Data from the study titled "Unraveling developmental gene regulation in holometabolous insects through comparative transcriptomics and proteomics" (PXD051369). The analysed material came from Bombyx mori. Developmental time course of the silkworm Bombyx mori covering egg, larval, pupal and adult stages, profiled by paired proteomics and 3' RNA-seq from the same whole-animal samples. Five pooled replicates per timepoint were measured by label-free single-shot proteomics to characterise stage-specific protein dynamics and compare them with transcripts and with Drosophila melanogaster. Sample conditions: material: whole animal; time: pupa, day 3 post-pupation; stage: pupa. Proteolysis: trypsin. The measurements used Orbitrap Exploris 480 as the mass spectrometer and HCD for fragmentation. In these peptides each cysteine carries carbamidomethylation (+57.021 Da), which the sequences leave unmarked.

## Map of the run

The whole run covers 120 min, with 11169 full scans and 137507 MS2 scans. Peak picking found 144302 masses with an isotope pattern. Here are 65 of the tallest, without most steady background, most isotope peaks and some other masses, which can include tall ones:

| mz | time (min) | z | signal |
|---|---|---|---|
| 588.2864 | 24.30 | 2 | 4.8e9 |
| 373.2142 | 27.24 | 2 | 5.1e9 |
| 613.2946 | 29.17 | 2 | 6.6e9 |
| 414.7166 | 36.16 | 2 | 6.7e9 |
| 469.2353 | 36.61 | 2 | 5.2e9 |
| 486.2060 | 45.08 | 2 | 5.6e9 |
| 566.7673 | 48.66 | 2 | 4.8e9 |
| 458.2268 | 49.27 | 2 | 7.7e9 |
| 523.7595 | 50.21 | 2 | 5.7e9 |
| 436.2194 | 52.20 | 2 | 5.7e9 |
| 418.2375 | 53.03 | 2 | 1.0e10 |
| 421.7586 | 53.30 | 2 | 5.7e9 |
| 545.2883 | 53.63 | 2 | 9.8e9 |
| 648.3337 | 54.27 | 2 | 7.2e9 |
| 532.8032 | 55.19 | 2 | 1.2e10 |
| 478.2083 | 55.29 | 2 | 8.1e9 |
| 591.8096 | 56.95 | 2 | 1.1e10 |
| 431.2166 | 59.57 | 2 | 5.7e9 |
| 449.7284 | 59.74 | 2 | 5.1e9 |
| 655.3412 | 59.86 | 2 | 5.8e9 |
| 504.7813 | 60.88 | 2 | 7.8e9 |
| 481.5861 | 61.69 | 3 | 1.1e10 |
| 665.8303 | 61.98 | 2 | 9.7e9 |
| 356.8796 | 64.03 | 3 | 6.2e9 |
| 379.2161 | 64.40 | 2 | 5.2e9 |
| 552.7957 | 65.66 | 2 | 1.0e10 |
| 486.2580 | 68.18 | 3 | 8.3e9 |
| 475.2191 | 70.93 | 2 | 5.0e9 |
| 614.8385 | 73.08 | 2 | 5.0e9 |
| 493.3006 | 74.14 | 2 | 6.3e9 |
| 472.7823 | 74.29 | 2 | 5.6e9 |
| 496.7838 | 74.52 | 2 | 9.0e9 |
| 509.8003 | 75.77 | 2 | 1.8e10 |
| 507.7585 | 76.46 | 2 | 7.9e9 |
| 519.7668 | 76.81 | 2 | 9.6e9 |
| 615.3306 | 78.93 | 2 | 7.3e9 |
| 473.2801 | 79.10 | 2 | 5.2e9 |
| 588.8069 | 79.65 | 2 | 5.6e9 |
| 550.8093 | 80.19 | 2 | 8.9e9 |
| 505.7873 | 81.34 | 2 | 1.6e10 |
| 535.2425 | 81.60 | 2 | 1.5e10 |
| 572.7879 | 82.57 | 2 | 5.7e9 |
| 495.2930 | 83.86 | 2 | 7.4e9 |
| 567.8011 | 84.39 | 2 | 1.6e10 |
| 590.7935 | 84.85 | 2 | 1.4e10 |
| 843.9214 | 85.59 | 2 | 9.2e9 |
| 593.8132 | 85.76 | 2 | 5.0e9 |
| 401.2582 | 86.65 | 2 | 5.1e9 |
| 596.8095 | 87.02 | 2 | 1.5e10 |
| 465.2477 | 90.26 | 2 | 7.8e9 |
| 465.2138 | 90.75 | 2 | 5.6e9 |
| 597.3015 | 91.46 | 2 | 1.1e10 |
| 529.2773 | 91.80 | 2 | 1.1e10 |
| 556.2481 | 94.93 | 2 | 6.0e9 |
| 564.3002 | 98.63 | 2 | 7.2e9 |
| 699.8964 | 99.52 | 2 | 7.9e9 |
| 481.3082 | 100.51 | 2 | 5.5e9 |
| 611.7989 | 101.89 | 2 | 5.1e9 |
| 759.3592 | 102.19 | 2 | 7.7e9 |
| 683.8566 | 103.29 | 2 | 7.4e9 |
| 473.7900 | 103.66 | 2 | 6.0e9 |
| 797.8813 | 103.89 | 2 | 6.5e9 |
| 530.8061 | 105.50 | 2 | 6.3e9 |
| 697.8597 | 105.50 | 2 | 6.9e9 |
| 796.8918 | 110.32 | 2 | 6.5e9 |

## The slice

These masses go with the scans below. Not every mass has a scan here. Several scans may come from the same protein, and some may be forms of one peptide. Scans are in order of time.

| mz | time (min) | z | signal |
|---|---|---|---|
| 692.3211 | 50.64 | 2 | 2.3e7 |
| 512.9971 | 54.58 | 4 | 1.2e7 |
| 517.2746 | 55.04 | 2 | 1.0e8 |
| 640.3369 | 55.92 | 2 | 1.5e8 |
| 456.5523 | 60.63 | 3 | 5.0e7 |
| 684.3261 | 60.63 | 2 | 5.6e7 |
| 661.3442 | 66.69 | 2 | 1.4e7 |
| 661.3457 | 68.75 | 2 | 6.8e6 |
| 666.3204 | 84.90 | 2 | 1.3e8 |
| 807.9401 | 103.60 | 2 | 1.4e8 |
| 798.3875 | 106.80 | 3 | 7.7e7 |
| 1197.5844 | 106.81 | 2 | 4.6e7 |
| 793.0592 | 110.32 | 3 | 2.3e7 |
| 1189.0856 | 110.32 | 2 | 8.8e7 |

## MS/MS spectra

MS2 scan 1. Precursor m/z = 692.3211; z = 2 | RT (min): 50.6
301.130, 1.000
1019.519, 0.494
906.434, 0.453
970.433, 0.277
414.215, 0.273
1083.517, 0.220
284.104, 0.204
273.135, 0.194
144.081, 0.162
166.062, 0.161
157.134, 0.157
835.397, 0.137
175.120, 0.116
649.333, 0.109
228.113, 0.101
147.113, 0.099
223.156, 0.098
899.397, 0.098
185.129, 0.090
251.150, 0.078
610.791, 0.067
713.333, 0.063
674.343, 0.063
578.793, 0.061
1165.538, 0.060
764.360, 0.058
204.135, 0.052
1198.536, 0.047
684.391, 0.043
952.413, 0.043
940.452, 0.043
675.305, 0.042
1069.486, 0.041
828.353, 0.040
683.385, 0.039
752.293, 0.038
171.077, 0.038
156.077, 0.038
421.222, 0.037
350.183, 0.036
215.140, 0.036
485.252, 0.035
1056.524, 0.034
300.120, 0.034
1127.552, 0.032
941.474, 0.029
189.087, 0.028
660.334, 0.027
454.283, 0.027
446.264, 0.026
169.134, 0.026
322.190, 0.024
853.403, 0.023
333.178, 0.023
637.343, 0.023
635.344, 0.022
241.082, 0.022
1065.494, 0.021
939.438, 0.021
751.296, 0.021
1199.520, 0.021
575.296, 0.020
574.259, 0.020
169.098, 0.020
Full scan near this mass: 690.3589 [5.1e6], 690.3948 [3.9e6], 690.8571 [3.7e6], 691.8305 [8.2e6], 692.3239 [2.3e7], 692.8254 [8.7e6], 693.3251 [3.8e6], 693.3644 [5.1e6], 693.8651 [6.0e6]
Marked peaks: 175.120 -> y1 +R, 713.333 -> y5, 828.353 -> y6 +D, 899.397 -> y7 +A, 970.433 -> y8 +A, 1083.517 -> y9 +I, 610.791 -> y10^2 +H, 301.130 -> b2 +YH, 414.215 -> b3 +I, 485.252 -> b4 +A, 421.222 -> y3-64, 649.333 -> y5-64, 764.360 -> y6-64, 835.397 -> y7-64, 906.434 -> y8-64, 952.413 -> y8-18, 1019.519 -> y9-64, 578.793 -> y10-64^2, 273.135 -> a2, 157.134 -> int IA-28, 185.129 -> int IA, 223.156 -> int HI-28, 251.150 -> int HI, 322.190 -> int HIA
Match: YHIAADVEYM[+15.9949]R 0.99
Protein: Angiotensin-converting enzyme (B9X255)

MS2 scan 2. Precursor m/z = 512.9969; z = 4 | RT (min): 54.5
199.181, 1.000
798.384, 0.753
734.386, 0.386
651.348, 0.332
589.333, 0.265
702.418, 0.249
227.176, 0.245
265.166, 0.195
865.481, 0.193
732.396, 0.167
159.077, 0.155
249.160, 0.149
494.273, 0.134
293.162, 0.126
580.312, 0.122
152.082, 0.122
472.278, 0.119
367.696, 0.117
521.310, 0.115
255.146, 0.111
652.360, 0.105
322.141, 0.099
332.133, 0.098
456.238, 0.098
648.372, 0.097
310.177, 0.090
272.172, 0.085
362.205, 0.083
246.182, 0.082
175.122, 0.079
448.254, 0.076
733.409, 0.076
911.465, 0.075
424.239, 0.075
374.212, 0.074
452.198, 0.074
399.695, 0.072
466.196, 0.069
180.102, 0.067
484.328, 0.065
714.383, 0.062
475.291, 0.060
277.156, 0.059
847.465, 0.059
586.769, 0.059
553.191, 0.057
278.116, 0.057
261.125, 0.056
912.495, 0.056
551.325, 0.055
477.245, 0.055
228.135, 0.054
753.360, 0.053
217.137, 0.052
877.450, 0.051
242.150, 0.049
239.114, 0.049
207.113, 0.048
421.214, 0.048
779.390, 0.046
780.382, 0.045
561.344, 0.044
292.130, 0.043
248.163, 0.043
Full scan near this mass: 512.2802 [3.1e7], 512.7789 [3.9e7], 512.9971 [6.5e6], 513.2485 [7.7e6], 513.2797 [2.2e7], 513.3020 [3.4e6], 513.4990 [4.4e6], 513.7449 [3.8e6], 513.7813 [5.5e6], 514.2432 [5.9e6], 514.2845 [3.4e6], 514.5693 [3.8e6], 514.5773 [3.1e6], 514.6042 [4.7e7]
Marked peaks: 310.177 -> y2 +YK, 551.325 -> y4 +LQ, 714.383 -> y5 +Y, 877.450 -> y6 +Y, 239.114 -> b4^2, 466.196 -> b8^2, 586.769 -> b10^2 +IQ, 421.214 -> y3-17
Match: TTHHEMGHIQYYLQYK 0.90
Protein: Angiotensin-converting enzyme (B9X255)
Probable co-eluting peptide: LIM[+15.9949]AGNYVK [z=2] - 227.176 -> b2, 246.182 -> y2, 374.212 -> b3, 580.312 -> y5, 651.348 -> y6, 798.384 -> y7, 911.465 -> y8

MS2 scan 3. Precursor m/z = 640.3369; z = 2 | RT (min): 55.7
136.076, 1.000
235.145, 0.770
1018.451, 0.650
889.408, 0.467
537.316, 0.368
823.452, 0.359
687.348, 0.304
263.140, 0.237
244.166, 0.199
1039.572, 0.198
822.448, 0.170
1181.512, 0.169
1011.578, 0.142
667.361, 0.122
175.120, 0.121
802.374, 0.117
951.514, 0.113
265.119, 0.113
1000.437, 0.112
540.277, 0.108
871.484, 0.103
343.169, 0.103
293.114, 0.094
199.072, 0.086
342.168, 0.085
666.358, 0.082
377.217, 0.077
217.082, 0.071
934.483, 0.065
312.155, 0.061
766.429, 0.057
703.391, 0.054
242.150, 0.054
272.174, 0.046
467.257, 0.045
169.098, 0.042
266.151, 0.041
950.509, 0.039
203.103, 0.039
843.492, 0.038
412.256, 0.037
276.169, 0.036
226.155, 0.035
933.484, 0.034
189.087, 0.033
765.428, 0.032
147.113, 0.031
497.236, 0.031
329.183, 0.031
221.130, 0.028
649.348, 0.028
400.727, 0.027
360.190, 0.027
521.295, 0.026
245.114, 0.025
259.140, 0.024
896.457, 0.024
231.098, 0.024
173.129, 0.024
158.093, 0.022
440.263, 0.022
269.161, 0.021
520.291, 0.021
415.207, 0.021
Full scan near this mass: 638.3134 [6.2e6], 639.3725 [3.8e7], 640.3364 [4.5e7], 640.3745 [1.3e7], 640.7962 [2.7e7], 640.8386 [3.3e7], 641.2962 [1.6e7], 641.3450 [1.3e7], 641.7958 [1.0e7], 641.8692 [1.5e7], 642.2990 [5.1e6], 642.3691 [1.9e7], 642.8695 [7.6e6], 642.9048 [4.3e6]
Marked peaks: 175.120 -> y1 +R, 272.174 -> y2 +P, 440.263 -> y4 +PA, 537.316 -> y5 +P, 666.358 -> y6 +E, 765.428 -> y7 +V, 822.448 -> y8 +G, 950.509 -> y9 +Q, 217.082 -> b2 +ES, 158.093 -> y1-17, 520.291 -> y5-17, 933.484 -> y9-17, 199.072 -> b2-18, 312.155 -> b3-18, 497.236 -> b5-18, 189.087 -> a2
Match: ESLQGVEPPAPR 0.99
Protein: Angiotensin-converting enzyme (B9X255)
Probable co-eluting peptide: VYESDFYTTR [z=2] - 263.140 -> b2, 276.169 -> y2, 377.217 -> y3, 540.277 -> y4, 687.348 -> y5, 802.374 -> y6, 889.408 -> y7, 1018.451 -> y8, 1181.512 -> y9

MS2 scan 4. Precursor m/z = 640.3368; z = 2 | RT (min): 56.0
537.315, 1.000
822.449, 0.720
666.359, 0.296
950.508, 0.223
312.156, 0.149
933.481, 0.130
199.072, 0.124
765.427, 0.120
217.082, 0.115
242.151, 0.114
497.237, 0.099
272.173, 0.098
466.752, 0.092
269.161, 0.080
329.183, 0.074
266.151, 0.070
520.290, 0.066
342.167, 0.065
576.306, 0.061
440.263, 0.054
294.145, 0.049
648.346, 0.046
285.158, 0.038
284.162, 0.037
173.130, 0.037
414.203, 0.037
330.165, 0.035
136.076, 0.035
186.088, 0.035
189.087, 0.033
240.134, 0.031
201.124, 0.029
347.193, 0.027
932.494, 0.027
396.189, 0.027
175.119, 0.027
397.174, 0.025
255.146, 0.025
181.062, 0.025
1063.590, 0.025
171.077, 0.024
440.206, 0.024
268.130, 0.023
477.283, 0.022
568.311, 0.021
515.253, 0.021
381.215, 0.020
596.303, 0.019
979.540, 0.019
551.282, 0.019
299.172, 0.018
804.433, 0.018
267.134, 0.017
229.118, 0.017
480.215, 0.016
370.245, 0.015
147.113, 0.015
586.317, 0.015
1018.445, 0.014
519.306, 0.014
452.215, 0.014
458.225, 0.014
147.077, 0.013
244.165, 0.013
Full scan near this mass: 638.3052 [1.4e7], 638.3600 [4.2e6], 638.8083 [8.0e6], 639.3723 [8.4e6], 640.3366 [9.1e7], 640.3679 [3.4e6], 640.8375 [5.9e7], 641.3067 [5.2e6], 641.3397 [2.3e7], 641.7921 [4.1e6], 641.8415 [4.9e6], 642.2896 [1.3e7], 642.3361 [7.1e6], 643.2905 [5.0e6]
The same precursor as scan 3 and at about the same time. The peaks in common include scan 3's y1, y2, y4, y5, y6, y7, y8 and y9.
Marked peaks: 175.119 -> y1 +R, 272.173 -> y2 +P, 440.263 -> y4 +PA, 537.315 -> y5 +P, 666.359 -> y6 +E, 765.427 -> y7 +V, 822.449 -> y8 +G, 950.508 -> y9 +Q, 1063.590 -> y10 +L, 217.082 -> b2 +ES, 330.165 -> b3 +L, 458.225 -> b4 +Q, 255.146 -> y2-17, 520.290 -> y5-17, 648.346 -> y6-18, 804.433 -> y8-18, 932.494 -> y9-18, 933.481 -> y9-17, 466.752 -> y9-18^2, 199.072 -> b2-18, 312.156 -> b3-18, 497.237 -> b5-18, 596.303 -> b6-18, 189.087 -> a2, 173.130 -> int SL-28, 186.088 -> int QG, 201.124 -> int SL, 229.118 -> int VE, 242.151 -> int LQ, 266.151 -> int PPA, 285.158 -> int QGV, 299.172 -> int LQG, 329.183 -> int SLQ
Match: ESLQGVEPPAPR 0.99
Protein: Angiotensin-converting enzyme (B9X255)

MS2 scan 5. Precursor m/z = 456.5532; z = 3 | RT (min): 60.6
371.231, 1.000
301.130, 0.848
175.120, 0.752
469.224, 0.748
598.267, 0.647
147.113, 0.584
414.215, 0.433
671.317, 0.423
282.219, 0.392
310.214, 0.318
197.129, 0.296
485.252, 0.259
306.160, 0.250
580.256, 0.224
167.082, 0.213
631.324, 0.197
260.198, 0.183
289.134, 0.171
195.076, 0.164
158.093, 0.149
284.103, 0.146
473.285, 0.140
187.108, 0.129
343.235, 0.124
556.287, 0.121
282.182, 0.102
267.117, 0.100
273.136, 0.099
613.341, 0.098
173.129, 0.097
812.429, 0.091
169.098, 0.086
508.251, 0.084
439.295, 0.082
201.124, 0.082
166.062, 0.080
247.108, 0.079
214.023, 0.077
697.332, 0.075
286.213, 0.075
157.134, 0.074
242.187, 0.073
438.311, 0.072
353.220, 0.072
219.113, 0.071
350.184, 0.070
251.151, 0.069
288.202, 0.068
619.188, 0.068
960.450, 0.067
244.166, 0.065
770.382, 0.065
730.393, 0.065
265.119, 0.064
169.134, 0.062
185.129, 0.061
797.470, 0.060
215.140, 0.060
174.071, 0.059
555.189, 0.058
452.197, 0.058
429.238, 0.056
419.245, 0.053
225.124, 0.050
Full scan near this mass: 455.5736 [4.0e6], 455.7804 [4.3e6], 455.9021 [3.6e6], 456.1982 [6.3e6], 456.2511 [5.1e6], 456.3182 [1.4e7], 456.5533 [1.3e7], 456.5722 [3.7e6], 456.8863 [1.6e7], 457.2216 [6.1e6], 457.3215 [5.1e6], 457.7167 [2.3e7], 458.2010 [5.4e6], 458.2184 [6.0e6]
Compared with scan 1, this peptide measures about 15.99 Da lighter. Recurring here: that scan's b2, b3, b4 and y1. Moved by the same mass: scan 1's y5 to 697.332.
Marked peaks: 175.120 -> y1 +R, 306.160 -> y2 +M, 469.224 -> y3 +Y, 598.267 -> y4 +E, 697.332 -> y5 +V, 301.130 -> b2 +YH, 414.215 -> b3 +I, 485.252 -> b4 +A, 556.287 -> b5 +A, 671.317 -> b6 +D, 770.382 -> b7 +V, 158.093 -> y1-17, 289.134 -> y2-17, 452.197 -> y3-17, 580.256 -> y4-18, 273.136 -> a2, 157.134 -> int IA-28, 185.129 -> int IA, 251.151 -> int HI
Match: YHIAADVEYMR 0.99
Protein: Angiotensin-converting enzyme (B9X255)

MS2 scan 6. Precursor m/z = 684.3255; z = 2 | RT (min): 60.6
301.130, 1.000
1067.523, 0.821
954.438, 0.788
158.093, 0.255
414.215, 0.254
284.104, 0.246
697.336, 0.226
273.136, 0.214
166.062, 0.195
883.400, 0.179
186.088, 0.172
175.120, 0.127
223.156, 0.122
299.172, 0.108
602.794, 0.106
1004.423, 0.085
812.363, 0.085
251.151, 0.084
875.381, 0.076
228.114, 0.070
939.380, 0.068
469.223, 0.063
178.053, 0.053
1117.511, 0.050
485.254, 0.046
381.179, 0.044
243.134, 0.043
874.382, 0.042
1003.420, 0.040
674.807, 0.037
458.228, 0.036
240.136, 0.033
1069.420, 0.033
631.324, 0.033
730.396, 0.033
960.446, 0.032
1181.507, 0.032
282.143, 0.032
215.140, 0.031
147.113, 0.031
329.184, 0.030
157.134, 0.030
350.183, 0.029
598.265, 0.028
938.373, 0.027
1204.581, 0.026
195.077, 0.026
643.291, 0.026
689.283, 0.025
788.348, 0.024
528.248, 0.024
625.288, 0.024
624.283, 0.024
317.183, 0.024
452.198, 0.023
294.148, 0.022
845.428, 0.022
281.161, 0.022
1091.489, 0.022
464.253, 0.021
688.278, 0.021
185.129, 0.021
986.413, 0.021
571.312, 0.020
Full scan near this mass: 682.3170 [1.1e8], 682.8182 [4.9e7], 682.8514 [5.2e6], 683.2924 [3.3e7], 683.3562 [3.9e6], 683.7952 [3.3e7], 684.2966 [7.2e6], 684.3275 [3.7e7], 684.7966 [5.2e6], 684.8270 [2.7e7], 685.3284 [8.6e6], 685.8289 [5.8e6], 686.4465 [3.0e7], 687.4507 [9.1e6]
Same neutral mass as scan 5, in a different charge state and at about the same time. The peaks in common include scan 5's b2, b3, b4, y1, y3, y4 and y5.
Marked peaks: 175.120 -> y1 +R, 469.223 -> y3 +YM, 598.265 -> y4 +E, 697.336 -> y5 +V, 812.363 -> y6 +D, 883.400 -> y7 +A, 954.438 -> y8 +A, 1067.523 -> y9 +I, 1204.581 -> y10 +H, 602.794 -> y10^2, 301.130 -> b2 +YH, 414.215 -> b3 +I, 485.254 -> b4 +A, 158.093 -> y1-17, 452.198 -> y3-17, 273.136 -> a2, 157.134 -> int IA-28, 185.129 -> int IA, 223.156 -> int HI-28, 251.151 -> int HI
Match: YHIAADVEYMR 0.99
Protein: Angiotensin-converting enzyme (B9X255)
Probable co-eluting peptide: NALESYCFSM[+15.9949]K [z=2] - 147.113 -> y1, 186.088 -> b2, 294.148 -> y2, 299.172 -> b3, 381.179 -> y3, 528.248 -> y4, 688.278 -> y5, 938.373 -> y7

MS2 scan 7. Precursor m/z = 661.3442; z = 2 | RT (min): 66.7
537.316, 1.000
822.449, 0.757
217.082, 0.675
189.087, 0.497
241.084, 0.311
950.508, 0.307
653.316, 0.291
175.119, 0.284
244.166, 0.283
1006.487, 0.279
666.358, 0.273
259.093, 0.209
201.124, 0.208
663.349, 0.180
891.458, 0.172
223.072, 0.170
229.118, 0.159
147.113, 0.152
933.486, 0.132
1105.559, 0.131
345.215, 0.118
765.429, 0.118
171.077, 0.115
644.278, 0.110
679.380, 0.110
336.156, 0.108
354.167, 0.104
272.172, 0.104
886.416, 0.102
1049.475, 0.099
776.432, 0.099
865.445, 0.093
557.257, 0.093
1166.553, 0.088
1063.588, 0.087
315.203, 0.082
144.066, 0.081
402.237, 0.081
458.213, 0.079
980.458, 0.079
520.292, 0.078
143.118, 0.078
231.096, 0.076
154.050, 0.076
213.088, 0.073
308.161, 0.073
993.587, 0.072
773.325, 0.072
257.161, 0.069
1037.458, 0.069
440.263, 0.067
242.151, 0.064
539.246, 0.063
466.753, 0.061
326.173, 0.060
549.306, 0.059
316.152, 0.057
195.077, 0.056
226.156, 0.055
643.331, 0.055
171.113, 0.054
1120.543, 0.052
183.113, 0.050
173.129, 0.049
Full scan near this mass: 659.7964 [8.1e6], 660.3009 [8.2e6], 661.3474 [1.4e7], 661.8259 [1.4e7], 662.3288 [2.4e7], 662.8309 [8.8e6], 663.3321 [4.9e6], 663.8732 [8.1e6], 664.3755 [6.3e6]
Relative to scan 3, this peptide measures about 42.01 Da heavier. Shared peaks include that scan's y1, y2, y4, y5, y6, y7, y8 and y9. Shifted by that mass: that scan's b2 to 259.093.
Marked peaks: 175.119 -> y1 +R, 272.172 -> y2 +P, 440.263 -> y4 +PA, 537.316 -> y5 +P, 666.358 -> y6 +E, 765.429 -> y7 +V, 822.449 -> y8 +G, 950.508 -> y9 +Q, 1063.588 -> y10 +L, 259.093 -> b2 +[+42.0106]-ES, 557.257 -> b5 +LQG, 520.292 -> y5-17, 933.486 -> y9-17, 466.753 -> y9-18^2, 241.084 -> b2-18, 354.167 -> b3-18, 539.246 -> b5-18, 144.066 -> a1, 231.096 -> a2, 173.129 -> int SL-28, 183.113 -> int SL-18, 201.124 -> int SL, 229.118 -> int VE, 242.151 -> int LQ, 308.161 -> int VEP-18, 326.173 -> int VEP
Match: [+42.0106]-ESLQGVEPPAPR 0.80; or something unlisted 0.20
Protein: Angiotensin-converting enzyme (B9X255), if the peptide is right

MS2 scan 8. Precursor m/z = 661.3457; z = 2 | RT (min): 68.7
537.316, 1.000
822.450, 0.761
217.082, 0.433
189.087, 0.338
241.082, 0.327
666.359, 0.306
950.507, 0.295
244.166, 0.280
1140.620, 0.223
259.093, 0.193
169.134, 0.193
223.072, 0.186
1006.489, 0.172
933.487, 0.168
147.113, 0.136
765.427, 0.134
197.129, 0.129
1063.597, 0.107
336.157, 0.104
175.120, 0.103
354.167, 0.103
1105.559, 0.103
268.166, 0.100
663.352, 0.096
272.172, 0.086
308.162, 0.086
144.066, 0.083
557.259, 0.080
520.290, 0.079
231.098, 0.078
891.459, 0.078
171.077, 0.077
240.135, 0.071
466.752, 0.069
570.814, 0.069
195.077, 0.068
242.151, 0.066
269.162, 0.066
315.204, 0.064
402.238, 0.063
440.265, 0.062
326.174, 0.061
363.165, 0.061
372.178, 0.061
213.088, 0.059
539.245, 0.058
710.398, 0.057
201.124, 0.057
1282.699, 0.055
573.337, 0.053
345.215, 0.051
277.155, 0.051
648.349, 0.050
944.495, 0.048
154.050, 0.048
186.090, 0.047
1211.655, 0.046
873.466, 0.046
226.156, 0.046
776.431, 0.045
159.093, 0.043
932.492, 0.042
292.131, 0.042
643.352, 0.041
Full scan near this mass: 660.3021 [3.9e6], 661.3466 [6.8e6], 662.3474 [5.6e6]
Compared with scan 3, this peptide measures about 42.02 Da heavier. Shared peaks include scan 3's y1, y2, y4, y5, y6, y7, y8 and y9. Shifted by that mass: scan 3's b2 to 259.093.
Marked peaks: 175.120 -> y1 +R, 272.172 -> y2 +P, 440.265 -> y4 +PA, 537.316 -> y5 +P, 666.359 -> y6 +E, 765.427 -> y7 +V, 822.450 -> y8 +G, 950.507 -> y9 +Q, 1063.597 -> y10 +L, 259.093 -> b2 +[+42.0106]-ES, 372.178 -> b3 +L, 557.259 -> b5 +QG, 520.290 -> y5-17, 648.349 -> y6-18, 932.492 -> y9-18, 933.487 -> y9-17, 466.752 -> y9-18^2, 241.082 -> b2-18, 354.167 -> b3-18, 539.245 -> b5-18, 144.066 -> a1, 231.098 -> a2, 186.090 -> int QG, 201.124 -> int SL, 242.151 -> int LQ, 308.162 -> int VEP-18, 326.174 -> int VEP
Match: [+42.0106]-ESLQGVEPPAPR 0.85; or something unlisted 0.15
Protein: Angiotensin-converting enzyme (B9X255)

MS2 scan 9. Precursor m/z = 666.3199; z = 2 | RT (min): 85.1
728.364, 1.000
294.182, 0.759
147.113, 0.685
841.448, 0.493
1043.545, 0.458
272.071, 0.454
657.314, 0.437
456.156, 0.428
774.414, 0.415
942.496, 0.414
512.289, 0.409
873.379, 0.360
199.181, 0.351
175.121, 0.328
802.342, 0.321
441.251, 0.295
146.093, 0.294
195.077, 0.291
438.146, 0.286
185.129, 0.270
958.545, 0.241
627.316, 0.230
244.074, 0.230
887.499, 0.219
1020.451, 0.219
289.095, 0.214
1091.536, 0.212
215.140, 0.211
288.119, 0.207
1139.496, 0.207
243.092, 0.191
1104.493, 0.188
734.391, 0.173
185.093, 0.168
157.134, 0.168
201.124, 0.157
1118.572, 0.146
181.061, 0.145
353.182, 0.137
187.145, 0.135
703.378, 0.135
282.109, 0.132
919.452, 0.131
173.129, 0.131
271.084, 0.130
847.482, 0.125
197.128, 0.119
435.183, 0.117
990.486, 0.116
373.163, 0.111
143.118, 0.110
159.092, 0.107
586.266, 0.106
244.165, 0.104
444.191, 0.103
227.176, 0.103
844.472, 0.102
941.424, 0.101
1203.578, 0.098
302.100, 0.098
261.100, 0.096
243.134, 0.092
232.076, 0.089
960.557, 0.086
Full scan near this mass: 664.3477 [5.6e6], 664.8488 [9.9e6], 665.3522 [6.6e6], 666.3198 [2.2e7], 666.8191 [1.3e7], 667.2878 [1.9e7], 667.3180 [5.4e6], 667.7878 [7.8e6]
Marked peaks: 147.113 -> y1 +K, 294.182 -> y2 +F, 441.251 -> y3 +F, 512.289 -> y4 +A, 627.316 -> y5 +D, 728.364 -> y6 +T, 841.448 -> y7 +I, 942.496 -> y8 +T, 1043.545 -> y9 +T, 1203.578 -> y10 +C, 289.095 -> b2 +QC, 271.084 -> b2-18, 272.071 -> b2-17, 586.266 -> b5-18, 802.342 -> b7-18, 873.379 -> b8-18, 1020.451 -> b9-18, 261.100 -> a2, 657.314 -> prec-18^2, 187.145 -> int TI-28, 197.128 -> int TI-18, 215.140 -> int TI, 288.119 -> int TDA
Match: QCTTITDAFFK 0.99
Protein: Angiotensin-converting enzyme (B9X255)

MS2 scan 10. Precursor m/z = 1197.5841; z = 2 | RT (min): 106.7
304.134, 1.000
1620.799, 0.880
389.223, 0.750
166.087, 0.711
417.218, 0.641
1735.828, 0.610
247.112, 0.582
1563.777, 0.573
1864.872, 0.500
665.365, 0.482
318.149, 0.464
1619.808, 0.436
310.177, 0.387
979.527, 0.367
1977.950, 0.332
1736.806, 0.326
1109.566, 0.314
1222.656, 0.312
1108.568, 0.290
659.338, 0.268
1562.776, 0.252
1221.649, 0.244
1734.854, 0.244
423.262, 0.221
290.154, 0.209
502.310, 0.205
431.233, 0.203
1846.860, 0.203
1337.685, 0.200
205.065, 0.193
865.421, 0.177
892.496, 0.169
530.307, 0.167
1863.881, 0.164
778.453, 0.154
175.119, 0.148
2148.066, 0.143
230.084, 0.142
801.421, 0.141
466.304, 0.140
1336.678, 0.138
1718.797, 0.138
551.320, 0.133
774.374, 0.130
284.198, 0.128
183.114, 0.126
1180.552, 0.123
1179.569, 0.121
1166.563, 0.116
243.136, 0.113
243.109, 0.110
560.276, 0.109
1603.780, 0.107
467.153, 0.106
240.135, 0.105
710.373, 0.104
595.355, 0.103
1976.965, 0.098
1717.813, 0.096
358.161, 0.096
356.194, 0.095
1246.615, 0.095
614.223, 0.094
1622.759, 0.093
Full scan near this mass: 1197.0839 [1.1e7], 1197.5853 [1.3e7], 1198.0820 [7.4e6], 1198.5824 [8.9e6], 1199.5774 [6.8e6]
Marked peaks: 310.177 -> y2 +YK, 423.262 -> y3 +L, 551.320 -> y4 +Q, 665.365 -> y5 +N, 778.453 -> y6 +I, 892.496 -> y7 +N, 979.527 -> y8 +S, 1108.568 -> y9 +E, 1221.649 -> y10 +L, 1336.678 -> y11 +N[+0.9840], 1562.776 -> y13 +PE, 1619.808 -> y14 +G, 1863.881 -> y16 +ED, 1976.965 -> y17 +L, 247.112 -> b2 +VM[+15.9949], 304.134 -> b3 +G, 417.218 -> b4 +L, 530.307 -> b5 +L, 659.338 -> b6 +E, 774.374 -> b7 +D, 1717.813 -> y15-17, 1846.860 -> y16-17, 183.114 -> b2-64, 240.135 -> b3-64, 466.304 -> b5-64, 710.373 -> b7-64, 389.223 -> a4, 502.310 -> a5, 284.198 -> int GLL, 318.149 -> int M[+15.9949]GL, 356.194 -> int INQ, 358.161 -> int LED, 431.233 -> int M[+15.9949]GLL, 1109.566 -> y9 iso1, 1222.656 -> y10 iso1, 1337.685 -> y11 iso1, 1563.777 -> y13 iso1, 1620.799 -> y14 iso1, 1864.872 -> y16 iso1
Match: VM[+15.9949]GLLEDGPEN[+0.9840]LESNINQLYK isolated at M+1 0.90
Protein: Angiotensin-converting enzyme (B9X255)

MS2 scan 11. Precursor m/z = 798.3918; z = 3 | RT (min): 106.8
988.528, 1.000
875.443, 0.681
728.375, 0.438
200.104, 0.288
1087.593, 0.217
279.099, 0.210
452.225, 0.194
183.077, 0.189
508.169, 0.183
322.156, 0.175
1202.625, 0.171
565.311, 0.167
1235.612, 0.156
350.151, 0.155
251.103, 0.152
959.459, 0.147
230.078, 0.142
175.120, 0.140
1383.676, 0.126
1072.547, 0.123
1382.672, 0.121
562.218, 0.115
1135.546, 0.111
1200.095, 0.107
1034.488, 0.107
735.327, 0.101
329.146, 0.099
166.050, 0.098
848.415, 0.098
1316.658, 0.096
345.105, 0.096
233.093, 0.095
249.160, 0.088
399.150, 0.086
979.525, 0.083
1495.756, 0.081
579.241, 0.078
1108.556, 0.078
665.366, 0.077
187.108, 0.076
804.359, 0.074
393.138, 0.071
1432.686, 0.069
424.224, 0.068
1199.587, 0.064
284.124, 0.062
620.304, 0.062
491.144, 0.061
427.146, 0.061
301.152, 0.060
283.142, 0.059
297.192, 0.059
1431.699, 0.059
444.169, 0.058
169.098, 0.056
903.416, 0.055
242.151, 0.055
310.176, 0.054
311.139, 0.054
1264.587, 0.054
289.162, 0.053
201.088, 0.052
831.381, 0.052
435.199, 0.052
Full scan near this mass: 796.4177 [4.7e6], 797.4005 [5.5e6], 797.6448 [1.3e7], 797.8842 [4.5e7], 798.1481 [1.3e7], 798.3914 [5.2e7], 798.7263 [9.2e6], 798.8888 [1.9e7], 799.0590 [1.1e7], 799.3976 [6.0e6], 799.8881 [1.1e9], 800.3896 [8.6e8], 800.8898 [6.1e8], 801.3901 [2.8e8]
Marked peaks: 310.176 -> y2 +YK, 665.366 -> y5 +NQL, 979.525 -> y8 +SNI, 1108.556 -> y9 +E, 831.381 -> b8
Match: VM[+15.9949]GLLEDGPEN[+0.9840]LESNINQLYK 0.55; or something unlisted 0.45
Protein: Angiotensin-converting enzyme (B9X255), if the peptide is right

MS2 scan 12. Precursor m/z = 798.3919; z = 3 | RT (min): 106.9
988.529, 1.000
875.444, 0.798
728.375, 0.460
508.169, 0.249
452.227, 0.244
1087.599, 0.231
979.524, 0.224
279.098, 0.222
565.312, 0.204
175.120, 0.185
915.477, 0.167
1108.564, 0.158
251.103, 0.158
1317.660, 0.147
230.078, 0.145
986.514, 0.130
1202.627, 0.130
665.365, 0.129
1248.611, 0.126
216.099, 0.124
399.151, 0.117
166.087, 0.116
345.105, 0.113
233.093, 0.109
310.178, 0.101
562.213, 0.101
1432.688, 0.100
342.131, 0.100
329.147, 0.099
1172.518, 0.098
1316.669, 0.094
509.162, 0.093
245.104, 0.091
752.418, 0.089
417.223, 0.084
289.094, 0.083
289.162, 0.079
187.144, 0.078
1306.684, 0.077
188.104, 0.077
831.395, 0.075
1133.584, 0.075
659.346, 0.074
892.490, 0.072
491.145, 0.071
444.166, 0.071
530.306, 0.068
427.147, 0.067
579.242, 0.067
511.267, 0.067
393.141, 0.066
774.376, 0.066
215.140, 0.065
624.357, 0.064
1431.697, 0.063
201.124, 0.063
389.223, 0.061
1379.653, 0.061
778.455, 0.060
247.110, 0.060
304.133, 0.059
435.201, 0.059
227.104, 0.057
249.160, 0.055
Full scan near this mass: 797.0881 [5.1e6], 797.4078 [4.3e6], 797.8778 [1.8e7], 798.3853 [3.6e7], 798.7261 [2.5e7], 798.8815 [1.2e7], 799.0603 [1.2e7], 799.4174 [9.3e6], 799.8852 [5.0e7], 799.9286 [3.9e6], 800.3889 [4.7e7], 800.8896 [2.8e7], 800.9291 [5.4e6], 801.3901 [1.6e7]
Marked peaks: 310.178 -> y2 +YK, 665.365 -> y5 +NQL, 778.455 -> y6 +I, 892.490 -> y7 +N, 979.524 -> y8 +S, 1108.564 -> y9 +E, 247.110 -> b2 +VM[+15.9949], 304.133 -> b3 +G, 417.223 -> b4 +L, 530.306 -> b5 +L, 659.346 -> b6 +E, 774.376 -> b7 +D, 831.395 -> b8 +G, 1172.518 -> b11 +PEN[+0.9840], 389.223 -> a4
Match: VM[+15.9949]GLLEDGPEN[+0.9840]LESNINQLYK 0.90
Protein: Angiotensin-converting enzyme (B9X255)

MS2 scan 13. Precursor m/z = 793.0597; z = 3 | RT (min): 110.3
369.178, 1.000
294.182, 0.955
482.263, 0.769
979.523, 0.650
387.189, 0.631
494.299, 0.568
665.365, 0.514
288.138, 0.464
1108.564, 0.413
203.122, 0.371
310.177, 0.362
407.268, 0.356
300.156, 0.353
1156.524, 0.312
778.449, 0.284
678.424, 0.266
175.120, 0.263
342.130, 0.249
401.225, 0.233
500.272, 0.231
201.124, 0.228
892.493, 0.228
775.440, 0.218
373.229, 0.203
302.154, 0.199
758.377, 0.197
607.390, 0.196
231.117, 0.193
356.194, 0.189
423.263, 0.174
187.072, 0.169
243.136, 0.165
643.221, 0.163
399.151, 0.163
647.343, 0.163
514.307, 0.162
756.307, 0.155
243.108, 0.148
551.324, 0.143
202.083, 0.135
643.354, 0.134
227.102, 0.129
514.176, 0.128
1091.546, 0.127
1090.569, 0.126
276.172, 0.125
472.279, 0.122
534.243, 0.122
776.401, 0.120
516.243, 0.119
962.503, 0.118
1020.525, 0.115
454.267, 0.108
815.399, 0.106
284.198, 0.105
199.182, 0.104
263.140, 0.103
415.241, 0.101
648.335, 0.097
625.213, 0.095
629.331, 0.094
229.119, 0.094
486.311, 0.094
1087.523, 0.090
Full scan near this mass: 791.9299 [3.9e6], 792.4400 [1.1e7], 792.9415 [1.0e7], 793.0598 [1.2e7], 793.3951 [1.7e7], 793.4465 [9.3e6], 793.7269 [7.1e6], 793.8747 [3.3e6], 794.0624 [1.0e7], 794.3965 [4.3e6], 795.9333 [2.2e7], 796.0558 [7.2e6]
Compared with scan 12, this peptide measures about 16.00 Da lighter. The peaks in common include scan 12's y2, y5, y6, y7, y8 and y9. Moved by the same mass: that scan's b2 to 231.117, b3 to 288.138, b4 to 401.225, b5 to 514.307, b6 to 643.354.
Marked peaks: 310.177 -> y2 +YK, 423.263 -> y3 +L, 551.324 -> y4 +Q, 665.365 -> y5 +N, 778.449 -> y6 +I, 892.493 -> y7 +N, 979.523 -> y8 +S, 1108.564 -> y9 +E, 231.117 -> b2 +VM, 288.138 -> b3 +G, 401.225 -> b4 +L, 514.307 -> b5 +L, 643.354 -> b6 +E, 758.377 -> b7 +D, 815.399 -> b8 +G, 1156.524 -> b11 +PEN[+0.9840], 648.335 -> y5-17, 962.503 -> y8-17, 1091.546 -> y9-17, 203.122 -> a2, 373.229 -> a4, 486.311 -> a5, 284.198 -> int GLL, 302.154 -> int MGL, 342.130 -> int PEN[+0.9840], 356.194 -> int INQ, 399.151 -> int EDGP, 415.241 -> int MGLL
Match: VMGLLEDGPEN[+0.9840]LESNINQLYK 0.95
Protein: Angiotensin-converting enzyme (B9X255)

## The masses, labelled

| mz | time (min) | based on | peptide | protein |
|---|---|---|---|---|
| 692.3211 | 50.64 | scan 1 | YHIAADVEYM[+15.9949]R | Angiotensin-converting enzyme (B9X255) |
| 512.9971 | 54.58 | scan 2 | TTHHEMGHIQYYLQYK | Angiotensin-converting enzyme (B9X255) |
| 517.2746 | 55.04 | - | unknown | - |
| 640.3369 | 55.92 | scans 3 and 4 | ESLQGVEPPAPR | Angiotensin-converting enzyme (B9X255) |
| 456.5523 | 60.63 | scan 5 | YHIAADVEYMR | Angiotensin-converting enzyme (B9X255) |
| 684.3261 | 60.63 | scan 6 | YHIAADVEYMR | Angiotensin-converting enzyme (B9X255) |
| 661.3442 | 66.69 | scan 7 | [+42.0106]-ESLQGVEPPAPR (uncertain) | Angiotensin-converting enzyme (B9X255), if the peptide is right |
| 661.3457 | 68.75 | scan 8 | [+42.0106]-ESLQGVEPPAPR | Angiotensin-converting enzyme (B9X255) |
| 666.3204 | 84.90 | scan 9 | QCTTITDAFFK | Angiotensin-converting enzyme (B9X255) |
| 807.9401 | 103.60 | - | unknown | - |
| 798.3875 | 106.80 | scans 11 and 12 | VM[+15.9949]GLLEDGPEN[+0.9840]LESNINQLYK | Angiotensin-converting enzyme (B9X255) |
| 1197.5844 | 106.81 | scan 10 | VM[+15.9949]GLLEDGPEN[+0.9840]LESNINQLYK isolated at M+1 | Angiotensin-converting enzyme (B9X255) |
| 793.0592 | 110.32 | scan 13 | VMGLLEDGPEN[+0.9840]LESNINQLYK | Angiotensin-converting enzyme (B9X255) |
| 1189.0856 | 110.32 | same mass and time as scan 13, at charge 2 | VMGLLEDGPEN[+0.9840]LESNINQLYK | Angiotensin-converting enzyme (B9X255) |

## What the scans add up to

- Scans 1, 2, 3, 4, 5, 6, 8, 9, 10, 12 and 13: 5 peptides of Angiotensin-converting enzyme (B9X255). These scans cover residues 363-389, 423-443, 484-495 and 506-516 of its 647 residues. Scans 7 and 11 may belong here too.